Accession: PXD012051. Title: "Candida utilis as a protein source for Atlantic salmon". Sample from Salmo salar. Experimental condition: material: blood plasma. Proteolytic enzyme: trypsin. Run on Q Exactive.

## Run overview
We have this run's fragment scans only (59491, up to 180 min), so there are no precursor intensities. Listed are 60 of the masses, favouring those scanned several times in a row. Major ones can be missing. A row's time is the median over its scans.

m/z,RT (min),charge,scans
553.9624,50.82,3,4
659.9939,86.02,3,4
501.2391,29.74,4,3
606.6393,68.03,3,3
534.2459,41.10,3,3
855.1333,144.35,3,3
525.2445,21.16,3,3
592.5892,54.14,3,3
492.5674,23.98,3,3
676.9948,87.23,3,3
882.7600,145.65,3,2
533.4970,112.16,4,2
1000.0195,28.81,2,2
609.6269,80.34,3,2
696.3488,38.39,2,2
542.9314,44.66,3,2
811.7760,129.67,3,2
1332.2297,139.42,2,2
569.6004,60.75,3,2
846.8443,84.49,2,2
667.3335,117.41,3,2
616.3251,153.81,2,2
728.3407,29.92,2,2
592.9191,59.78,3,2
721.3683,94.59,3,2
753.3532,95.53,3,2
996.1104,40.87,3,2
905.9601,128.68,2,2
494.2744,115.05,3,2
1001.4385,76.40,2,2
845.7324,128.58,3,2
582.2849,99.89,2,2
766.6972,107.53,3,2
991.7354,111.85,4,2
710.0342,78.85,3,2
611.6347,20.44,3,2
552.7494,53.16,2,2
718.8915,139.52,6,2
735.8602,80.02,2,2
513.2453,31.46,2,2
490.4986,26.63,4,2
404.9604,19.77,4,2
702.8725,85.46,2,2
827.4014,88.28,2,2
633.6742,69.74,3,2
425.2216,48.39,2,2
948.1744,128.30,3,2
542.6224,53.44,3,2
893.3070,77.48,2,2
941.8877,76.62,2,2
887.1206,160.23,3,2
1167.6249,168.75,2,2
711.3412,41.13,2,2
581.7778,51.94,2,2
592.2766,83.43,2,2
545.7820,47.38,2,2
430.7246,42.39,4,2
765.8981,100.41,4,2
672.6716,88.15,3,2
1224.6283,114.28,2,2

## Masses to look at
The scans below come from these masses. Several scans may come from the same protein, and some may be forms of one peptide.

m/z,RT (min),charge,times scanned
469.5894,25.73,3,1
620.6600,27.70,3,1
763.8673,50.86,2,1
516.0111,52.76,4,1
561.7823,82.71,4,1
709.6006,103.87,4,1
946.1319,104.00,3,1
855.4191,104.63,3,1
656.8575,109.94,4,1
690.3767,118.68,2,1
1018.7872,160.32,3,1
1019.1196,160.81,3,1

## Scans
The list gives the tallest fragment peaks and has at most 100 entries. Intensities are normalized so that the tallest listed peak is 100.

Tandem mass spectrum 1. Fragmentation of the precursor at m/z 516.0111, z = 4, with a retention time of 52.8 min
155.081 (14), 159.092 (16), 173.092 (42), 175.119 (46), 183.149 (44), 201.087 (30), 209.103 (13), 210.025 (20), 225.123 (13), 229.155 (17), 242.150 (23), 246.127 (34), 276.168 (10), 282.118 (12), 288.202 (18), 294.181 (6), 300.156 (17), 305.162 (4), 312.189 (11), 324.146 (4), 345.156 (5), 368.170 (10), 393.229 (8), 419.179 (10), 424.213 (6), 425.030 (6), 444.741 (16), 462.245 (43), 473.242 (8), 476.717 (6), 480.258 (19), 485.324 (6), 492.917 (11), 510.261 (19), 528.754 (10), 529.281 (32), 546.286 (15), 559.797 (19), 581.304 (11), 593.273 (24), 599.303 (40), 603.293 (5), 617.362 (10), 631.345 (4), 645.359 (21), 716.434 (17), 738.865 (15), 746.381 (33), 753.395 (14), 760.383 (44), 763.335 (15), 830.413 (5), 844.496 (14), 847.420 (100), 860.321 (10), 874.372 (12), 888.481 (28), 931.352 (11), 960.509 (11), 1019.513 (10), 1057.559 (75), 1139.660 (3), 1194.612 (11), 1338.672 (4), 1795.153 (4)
Best candidate: LQC(+57.02)LAHGSHPITFHWTR (99%)
Fragment annotation: 159.092: imm(W), 175.119: y1, 209.103: int(AH), 225.123: b2-NH3, 242.150: b2, 276.168: y2, 282.118: int(HGS), 294.181: int(PIT-H2O), 300.156: y4^2, 312.189: int(PIT), 324.146: int(HW), 345.156: int(C(+57.02)LA), 419.179: int(HGSH), 424.213: y6^2, 462.245: y3, 529.281: y8^2, 599.303: y4, 746.381: y5, 847.420: y6, 960.509: y7, 1057.559: y8, 1194.612: y9, 1338.672: y11

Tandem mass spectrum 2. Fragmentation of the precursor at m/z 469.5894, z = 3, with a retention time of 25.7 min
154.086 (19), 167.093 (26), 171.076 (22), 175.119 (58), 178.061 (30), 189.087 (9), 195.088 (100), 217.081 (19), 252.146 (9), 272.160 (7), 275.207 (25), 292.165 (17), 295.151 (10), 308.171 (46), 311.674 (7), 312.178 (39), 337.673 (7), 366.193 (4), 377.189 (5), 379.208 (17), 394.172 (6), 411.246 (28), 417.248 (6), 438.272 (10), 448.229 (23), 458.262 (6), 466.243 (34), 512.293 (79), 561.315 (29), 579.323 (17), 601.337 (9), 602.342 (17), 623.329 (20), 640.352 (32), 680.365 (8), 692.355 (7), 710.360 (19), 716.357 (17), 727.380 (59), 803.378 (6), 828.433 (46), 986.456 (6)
Best candidate: GHLASITSQTVHR (99%)
Fragment annotation: 167.093: a2, 171.076: int(TS-H2O), 175.119: y1, 189.087: int(TS), 195.088: b2, 272.160: int(LAS), 295.151: y2-NH3, 308.171: b3, 311.674: y5-H2O^2, 312.178: y2, 379.208: b4, 411.246: y3, 466.243: b5, 512.293: y4, 561.315: b6-H2O, 579.323: b6, 623.329: y5-NH3, 640.352: y5, 680.365: b7, 710.360: y6-NH3, 727.380: y6, 828.433: y7
Looks chimeric with: KITDETDYYKK (3+, m/z 468.57): 275.207: y2, 438.272: y3, 458.262: b4, 601.337: y4, 716.357: y5, 803.378: b7

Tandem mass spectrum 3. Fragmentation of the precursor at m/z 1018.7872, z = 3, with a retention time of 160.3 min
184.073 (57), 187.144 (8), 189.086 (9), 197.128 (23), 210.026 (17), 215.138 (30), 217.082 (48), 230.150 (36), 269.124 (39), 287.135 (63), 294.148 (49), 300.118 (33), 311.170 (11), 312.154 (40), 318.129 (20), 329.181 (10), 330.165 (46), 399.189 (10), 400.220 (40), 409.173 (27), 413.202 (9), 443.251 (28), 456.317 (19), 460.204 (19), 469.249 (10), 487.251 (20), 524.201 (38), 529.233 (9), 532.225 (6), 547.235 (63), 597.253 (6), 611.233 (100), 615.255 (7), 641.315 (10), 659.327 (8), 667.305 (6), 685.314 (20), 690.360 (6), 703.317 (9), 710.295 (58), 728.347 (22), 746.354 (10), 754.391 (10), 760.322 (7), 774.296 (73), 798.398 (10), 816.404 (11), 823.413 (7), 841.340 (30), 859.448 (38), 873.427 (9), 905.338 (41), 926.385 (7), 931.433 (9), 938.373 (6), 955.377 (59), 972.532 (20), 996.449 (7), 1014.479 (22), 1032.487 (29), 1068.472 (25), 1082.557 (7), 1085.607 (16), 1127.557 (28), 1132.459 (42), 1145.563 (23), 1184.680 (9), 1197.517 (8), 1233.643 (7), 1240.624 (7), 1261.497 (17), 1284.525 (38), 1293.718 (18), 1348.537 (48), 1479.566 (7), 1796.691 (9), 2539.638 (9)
Best candidate: ASQLSSELDTLITDTMSELNMYSDDM(+15.99)K (99%)
Fragment annotation: 187.144: int(TL-CO), 189.086: int(SE-CO), 197.128: int(TL-H2O), 215.138: int(TL), 217.082: int(SE), 230.150: y2-CH4SO, 269.124: b3-H2O, 287.135: b3, 294.148: y2, 300.118: int(TDT-H2O), 311.170: int(SQL-H2O), 312.154: int(SEL-H2O), 318.129: int(TDT), 329.181: int(SQL), 330.165: int(SEL), 400.220: b4, 409.173: y3, 443.251: int(LDTL), 460.204: y4-CH4SO, 487.251: b5, 524.201: y4, 547.235: y5-CH4SO, 611.233: y5, 685.314: b7-H2O, 703.317: b7, 710.295: y6-CH4SO, 774.296: y6, 798.398: b8-H2O, 816.404: b8, 841.340: y7-CH4SO, 905.338: y7, 931.433: b9, 955.377: y8-CH4SO, 1014.479: b10-H2O, 1032.487: b10, 1127.557: b11-H2O, 1132.459: y9, 1145.563: b11, 1240.624: b12-H2O, 1261.497: y10, 1348.537: y11, 1479.566: y12, 1796.691: y15

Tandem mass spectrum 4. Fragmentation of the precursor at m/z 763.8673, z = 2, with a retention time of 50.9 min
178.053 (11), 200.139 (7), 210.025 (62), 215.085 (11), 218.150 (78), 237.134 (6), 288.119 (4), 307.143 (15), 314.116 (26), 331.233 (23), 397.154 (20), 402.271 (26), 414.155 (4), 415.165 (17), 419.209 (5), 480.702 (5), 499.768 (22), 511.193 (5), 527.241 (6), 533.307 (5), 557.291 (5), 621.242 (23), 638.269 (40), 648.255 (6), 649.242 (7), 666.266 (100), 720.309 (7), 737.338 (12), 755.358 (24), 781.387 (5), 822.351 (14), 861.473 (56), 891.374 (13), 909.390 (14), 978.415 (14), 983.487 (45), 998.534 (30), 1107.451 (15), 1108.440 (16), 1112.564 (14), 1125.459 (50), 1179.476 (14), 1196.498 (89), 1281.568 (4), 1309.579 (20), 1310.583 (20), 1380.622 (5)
Best candidate: C(+39.99)VATNHVGSSEALAK (70%); alternatively anything else (30%)
Fragment annotation: 200.139: y2-H2O, 215.085: a2, 218.150: y2, 237.134: int(HV), 288.119: int(SEA), 314.116: b3, 331.233: y3, 397.154: b4-H2O, 402.271: y4, 415.165: b4, 499.768: y10^2, 511.193: b5-H2O, 638.269: a6, 648.255: b6-H2O, 649.242: b6-NH3, 666.266: b6, 755.358: p-NH3^2, 822.351: b8, 861.473: y9, 891.374: b9-H2O, 909.390: b9, 978.415: b10-H2O, 998.534: y10, 1107.451: b11-H2O, 1108.440: b11-NH3, 1112.564: y11, 1125.459: b11, 1179.476: b12-NH3, 1196.498: b12, 1309.579: b13, 1310.583: b13+i, 1380.622: b14

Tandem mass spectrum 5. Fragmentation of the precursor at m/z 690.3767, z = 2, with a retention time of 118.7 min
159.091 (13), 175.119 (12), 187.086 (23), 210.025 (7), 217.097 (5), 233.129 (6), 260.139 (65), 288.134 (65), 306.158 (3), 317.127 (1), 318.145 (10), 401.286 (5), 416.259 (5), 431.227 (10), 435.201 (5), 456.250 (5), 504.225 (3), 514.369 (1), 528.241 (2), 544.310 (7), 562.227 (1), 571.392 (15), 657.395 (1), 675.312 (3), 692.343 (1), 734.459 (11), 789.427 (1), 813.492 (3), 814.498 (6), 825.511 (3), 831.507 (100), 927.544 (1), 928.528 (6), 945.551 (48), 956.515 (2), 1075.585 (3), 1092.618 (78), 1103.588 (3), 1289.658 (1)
Best candidate: TWFNPYGLIIR (99%)
Fragment annotation: 159.091: imm(W), 175.119: y1, 260.139: a2, 288.134: b2, 318.145: int(PYG), 401.286: y3, 416.259: y7^2, 431.227: int(PYGL), 435.201: b3, 514.369: y4, 544.310: int(PYGLI), 571.392: y5, 657.395: int(PYGLII), 734.459: y6, 831.507: y7, 928.528: y8-NH3, 945.551: y8, 1075.585: y9-NH3, 1092.618: y9

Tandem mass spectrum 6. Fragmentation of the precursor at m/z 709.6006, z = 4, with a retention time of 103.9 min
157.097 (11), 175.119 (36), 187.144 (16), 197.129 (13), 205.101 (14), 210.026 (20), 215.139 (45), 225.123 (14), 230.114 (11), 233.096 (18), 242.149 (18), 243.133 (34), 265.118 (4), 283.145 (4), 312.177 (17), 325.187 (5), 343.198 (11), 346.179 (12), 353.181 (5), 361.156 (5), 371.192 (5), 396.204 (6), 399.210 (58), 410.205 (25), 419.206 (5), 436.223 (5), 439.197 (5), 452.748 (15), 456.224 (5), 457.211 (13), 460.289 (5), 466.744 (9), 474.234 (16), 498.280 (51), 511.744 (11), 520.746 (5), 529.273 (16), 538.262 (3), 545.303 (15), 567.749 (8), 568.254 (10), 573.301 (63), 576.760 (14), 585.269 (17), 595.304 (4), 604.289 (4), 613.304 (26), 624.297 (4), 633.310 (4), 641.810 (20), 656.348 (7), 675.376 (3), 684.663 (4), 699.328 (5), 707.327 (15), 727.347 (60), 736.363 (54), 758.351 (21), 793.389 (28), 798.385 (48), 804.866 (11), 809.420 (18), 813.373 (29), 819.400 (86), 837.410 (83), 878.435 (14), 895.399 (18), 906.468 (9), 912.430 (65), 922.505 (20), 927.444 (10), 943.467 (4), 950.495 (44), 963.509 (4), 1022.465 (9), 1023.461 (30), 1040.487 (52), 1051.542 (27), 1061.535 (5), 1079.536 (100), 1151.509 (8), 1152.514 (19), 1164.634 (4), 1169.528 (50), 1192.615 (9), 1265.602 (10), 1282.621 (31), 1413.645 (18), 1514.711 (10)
Best candidate: DRTTVYTLELQTMLEQNANDVSHR via the M+1 peak (98%)
Fragment annotation: 175.119: y1, 187.144: int(TL-CO), 197.129: int(TL-H2O), 205.101: int(TM-CO), 215.139: int(TL), 225.123: int(LE-H2O), 230.114: int(QT), 233.096: int(TM), 242.149: int(LQ), 243.133: int(LE), 265.118: int(YT), 312.177: y2, 325.187: int(LQT-H2O), 343.198: int(LQT), 346.179: int(TML), 353.181: int(ELQ-H2O), 361.156: int(QTM), 371.192: int(ELQ), 399.210: y3, 410.205: b7-H2O^2, 419.206: b7^2, 439.197: int(DVSH), 456.224: b4-H2O, 466.744: b8-H2O^2, 474.234: b4, 498.280: y4, 511.744: y9-H2O^2, 520.746: y9^2, 545.303: a5, 573.301: b5, 576.760: y10-NH3^2, 585.269: y10^2, 613.304: y5, 641.810: y11^2, 707.327: y12^2, 727.347: y6, 736.363: b6, 798.385: y7, 809.420: a7, 813.373: y14-NH3^2, 819.400: b7-H2O, 837.410: b7, 878.435: y15^2, 895.399: y8-NH3, 912.430: y8, 922.505: a8, 950.495: b8, 1022.465: y9-H2O, 1023.461: y9-NH3, 1040.487: y9, 1051.542: a9, 1061.535: b9-H2O, 1079.536: b9, 1151.509: y10-H2O, 1152.514: y10-NH3, 1169.528: y10, 1192.615: b10, 1265.602: y11-NH3, 1282.621: y11, 1413.645: y12, 1514.711: y13

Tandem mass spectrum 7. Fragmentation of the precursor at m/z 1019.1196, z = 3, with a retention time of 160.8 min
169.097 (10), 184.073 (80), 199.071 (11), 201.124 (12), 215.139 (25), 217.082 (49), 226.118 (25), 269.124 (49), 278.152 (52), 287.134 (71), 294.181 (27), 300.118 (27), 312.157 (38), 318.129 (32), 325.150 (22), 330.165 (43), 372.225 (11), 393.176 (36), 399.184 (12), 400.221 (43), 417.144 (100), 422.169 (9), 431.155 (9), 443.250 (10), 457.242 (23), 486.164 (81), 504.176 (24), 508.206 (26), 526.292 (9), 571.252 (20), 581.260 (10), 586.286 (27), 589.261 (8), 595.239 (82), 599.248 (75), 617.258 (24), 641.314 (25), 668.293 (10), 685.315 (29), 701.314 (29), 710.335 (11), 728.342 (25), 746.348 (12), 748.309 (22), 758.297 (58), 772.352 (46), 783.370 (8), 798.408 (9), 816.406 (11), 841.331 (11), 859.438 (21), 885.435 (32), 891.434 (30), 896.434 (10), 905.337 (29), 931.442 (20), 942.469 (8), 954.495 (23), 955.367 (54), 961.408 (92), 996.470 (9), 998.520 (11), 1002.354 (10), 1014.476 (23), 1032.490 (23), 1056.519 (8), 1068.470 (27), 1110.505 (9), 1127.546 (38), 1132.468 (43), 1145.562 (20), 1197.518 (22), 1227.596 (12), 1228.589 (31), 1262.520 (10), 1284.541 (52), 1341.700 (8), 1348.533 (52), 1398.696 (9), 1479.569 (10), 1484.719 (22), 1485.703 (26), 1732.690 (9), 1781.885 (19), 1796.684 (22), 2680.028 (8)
Best candidate: ASQLSSELDTLITDTMSELNM(+15.99)YSDDMK via the M+1 peak (99%)
Fragment annotation: 269.124: b3-H2O, 278.152: y2, 287.134: b3, 300.118: int(TDT-H2O), 312.157: int(SEL-H2O), 318.129: int(TDT), 330.165: int(SEL), 372.225: a4, 393.176: y3, 400.221: b4, 443.250: int(LDTL), 508.206: y4, 595.239: y5, 685.315: b7-H2O, 758.297: y6, 798.408: b8-H2O, 816.406: b8, 841.331: y7-CH4SO, 905.337: y7, 931.442: b9, 1002.354: y8-NH3, 1014.476: b10-H2O, 1032.490: b10, 1127.546: b11-H2O, 1132.468: y9, 1145.562: b11, 1284.541: y22^2, 1341.700: b13-H2O, 1348.533: y11, 1479.569: y12, 1732.690: y15-CH4SO, 1796.684: y15

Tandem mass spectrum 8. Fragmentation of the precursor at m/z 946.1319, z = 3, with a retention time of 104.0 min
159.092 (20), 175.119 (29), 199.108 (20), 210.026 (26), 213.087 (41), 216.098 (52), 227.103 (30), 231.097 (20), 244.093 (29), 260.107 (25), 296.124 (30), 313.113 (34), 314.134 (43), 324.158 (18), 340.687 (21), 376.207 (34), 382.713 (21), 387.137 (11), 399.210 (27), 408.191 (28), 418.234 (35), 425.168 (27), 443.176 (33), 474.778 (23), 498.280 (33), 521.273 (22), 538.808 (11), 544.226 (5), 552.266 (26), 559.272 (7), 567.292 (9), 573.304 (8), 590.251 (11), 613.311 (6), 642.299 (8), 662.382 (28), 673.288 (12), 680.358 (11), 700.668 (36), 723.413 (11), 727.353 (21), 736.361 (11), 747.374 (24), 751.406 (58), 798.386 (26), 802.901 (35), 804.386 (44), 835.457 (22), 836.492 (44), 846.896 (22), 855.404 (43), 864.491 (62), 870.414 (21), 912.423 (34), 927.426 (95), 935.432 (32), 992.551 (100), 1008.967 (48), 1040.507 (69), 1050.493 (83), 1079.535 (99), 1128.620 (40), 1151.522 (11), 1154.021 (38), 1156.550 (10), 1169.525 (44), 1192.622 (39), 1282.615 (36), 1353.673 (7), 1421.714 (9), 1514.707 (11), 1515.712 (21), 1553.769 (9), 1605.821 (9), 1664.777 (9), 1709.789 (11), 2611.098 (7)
Best candidate: DRTTVYTLELQTMLEQNANDVSHR via the M+2 peak (98%)
Fragment annotation: 175.119: y1, 399.210: y3, 498.280: y4, 573.304: b5, 613.311: y5, 727.353: y6, 736.361: b6, 798.386: y7, 912.423: y8, 1040.507: y9, 1079.535: b9, 1151.522: y10-H2O, 1169.525: y10, 1192.622: b10, 1282.615: y11, 1421.714: b12, 1514.707: y13, 1515.712: y13+i

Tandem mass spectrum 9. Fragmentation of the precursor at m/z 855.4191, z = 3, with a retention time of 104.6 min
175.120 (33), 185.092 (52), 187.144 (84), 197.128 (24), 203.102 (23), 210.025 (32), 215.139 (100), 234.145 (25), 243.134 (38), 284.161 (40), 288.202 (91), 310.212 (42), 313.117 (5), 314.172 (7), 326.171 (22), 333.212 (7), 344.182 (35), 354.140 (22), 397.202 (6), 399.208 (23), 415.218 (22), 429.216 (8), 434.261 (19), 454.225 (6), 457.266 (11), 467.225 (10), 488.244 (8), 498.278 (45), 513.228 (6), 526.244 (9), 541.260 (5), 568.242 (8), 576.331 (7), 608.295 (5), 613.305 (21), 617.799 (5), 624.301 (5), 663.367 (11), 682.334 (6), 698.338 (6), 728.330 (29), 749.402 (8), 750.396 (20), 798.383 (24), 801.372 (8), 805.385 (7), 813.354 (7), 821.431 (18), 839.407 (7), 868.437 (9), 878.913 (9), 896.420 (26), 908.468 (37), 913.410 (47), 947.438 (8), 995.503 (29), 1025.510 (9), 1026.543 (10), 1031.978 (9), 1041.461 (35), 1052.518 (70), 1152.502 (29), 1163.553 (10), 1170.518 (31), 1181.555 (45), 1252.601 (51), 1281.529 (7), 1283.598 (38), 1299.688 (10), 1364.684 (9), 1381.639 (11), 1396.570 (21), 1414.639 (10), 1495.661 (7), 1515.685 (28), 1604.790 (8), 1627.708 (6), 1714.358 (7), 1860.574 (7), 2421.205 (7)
Best candidate: TTVYTLELQTMLEQN(+0.98)ANDVSHR (50%); alternatively TTVYTLELQTMLEQNAN(+0.98)DVSHR (45%)
The doubt is over which residue is modified.
Fragment annotation, assuming the first: 175.120: y1, 185.092: b2-H2O, 203.102: b2, 284.161: b3-H2O, 326.171: int(TLE-H2O), 344.182: int(TLE), 399.208: y3, 457.266: int(TLEL), 498.278: y4, 613.305: y5, 798.383: y7, 878.913: y15^2, 913.410: y8, 1041.461: y9, 1152.502: y10-H2O, 1170.518: y10, 1283.598: y11, 1414.639: y12, 1515.685: y13

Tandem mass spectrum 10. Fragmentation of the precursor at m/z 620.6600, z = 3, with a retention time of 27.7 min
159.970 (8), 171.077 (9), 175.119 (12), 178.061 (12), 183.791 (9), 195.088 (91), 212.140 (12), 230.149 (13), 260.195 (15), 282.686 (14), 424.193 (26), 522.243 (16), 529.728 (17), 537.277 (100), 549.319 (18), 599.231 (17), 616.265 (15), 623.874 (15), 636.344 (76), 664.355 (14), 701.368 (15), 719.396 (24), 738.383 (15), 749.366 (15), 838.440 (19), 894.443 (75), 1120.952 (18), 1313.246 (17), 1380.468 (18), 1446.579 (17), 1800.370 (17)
Best candidate: HGTQLVTTKTEDTSTLK (99%)
Fragment annotation: 195.088: b2, 212.140: int(TK-H2O), 230.149: int(TK), 260.195: y2, 424.193: b4, 537.277: b5, 549.319: y5, 636.344: b6, 664.355: y6, 838.440: b8, 894.443: y8

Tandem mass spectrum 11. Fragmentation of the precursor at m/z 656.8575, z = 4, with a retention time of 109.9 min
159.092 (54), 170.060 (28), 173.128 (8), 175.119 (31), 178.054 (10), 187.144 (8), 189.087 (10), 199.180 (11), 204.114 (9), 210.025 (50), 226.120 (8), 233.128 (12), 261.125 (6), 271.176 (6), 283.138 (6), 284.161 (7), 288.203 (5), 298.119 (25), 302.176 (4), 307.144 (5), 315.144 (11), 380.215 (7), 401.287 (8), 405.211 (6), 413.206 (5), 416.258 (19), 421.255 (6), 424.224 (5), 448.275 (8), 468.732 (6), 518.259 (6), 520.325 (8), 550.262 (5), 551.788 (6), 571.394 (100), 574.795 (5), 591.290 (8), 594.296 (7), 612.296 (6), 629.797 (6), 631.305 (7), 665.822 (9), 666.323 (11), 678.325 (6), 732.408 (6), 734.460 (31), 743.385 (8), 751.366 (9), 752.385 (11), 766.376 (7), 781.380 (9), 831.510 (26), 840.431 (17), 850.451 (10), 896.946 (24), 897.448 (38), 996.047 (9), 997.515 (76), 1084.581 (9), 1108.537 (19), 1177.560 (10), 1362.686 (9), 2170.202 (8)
Best candidate: STLEGKTEELRTWFNPYGLIIR via the M+1 peak (90%)
Fragment annotation: 159.092: imm(W), 175.119: y1, 189.087: b2, 271.176: y2-NH3, 284.161: b3-H2O, 288.203: y2, 401.287: y3, 413.206: b4-H2O, 416.258: y7^2, 571.394: y5, 734.460: y6, 831.510: y7, 896.946: b15^2, 897.448: b15^2+i

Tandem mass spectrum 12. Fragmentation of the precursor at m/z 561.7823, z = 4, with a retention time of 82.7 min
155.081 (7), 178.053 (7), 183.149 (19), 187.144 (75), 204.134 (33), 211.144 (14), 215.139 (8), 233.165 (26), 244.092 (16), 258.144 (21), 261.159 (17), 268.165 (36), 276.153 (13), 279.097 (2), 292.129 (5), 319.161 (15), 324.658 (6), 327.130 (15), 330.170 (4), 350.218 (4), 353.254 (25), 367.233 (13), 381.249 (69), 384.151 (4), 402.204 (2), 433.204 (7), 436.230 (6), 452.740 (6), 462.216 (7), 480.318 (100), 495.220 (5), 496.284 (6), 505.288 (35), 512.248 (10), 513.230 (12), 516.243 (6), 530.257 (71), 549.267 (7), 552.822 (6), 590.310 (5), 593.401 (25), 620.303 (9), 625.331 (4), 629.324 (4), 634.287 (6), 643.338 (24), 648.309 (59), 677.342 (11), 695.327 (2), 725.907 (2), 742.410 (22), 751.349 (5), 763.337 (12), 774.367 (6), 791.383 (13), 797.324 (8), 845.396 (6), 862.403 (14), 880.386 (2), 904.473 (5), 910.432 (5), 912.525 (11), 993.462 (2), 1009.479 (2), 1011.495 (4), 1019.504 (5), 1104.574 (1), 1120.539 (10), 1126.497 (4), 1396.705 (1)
Best candidate: TIDQFKDYITDLNSKADEK (99%)
Fragment annotation: 187.144: a2, 215.139: b2, 258.144: y2-H2O, 276.153: y2, 330.170: b3, 452.740: y8^2, 462.216: y4, 590.310: y5, 677.342: y6, 774.367: y7-NH3, 791.383: y7, 904.473: y8, 993.462: b8-H2O, 1011.495: b8, 1019.504: y9, 1120.539: y10, 1396.705: y12

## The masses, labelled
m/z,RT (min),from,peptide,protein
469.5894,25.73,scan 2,GHLASITSQTVHR,Titin homolog (A0A1S3PQA1)
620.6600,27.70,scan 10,HGTQLVTTKTEDTSTLK,Basement membrane-specific heparan sulfate proteoglycan core protein (A0ABM3CJF6)
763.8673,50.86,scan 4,C(+39.99)VATNHVGSSEALAK (uncertain),"Basement membrane-specific heparan sulfate proteoglycan core protein (A0ABM3CJF6), if the peptide is right"
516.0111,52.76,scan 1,LQC(+57.02)LAHGSHPITFHWTR,Basement membrane-specific heparan sulfate proteoglycan core protein (A0ABM3CJF6)
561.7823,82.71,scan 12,TIDQFKDYITDLNSKADEK,apoea
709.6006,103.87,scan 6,DRTTVYTLELQTMLEQNANDVSHR via the M+1 peak,apoea
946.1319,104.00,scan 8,DRTTVYTLELQTMLEQNANDVSHR via the M+2 peak,apoea
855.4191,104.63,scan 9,TTVYTLELQTMLEQN(+0.98)ANDVSHR (site uncertain),apoea
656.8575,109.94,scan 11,STLEGKTEELRTWFNPYGLIIR via the M+1 peak,apoea
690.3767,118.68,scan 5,TWFNPYGLIIR,apoea
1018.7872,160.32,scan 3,ASQLSSELDTLITDTMSELNMYSDDM(+15.99)K,apoea
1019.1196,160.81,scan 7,ASQLSSELDTLITDTMSELNM(+15.99)YSDDMK via the M+1 peak,apoea

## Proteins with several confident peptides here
- Scans 1 and 10: 2 peptides of Basement membrane-specific heparan sulfate proteoglycan core protein (LOC106592278, A0ABM3CJF6). These scans cover residues 150-166 and 316-332 of its 384 residues. Scan 4 may belong here too.
- Scans 3, 5, 6, 7, 8, 9, 11 and 12: 6 peptides of Apolipoprotein Ea (apoea, A0A1S3M355). These scans cover residues 34-52, 58-84, 118-141 and 239-260 of its 270 residues.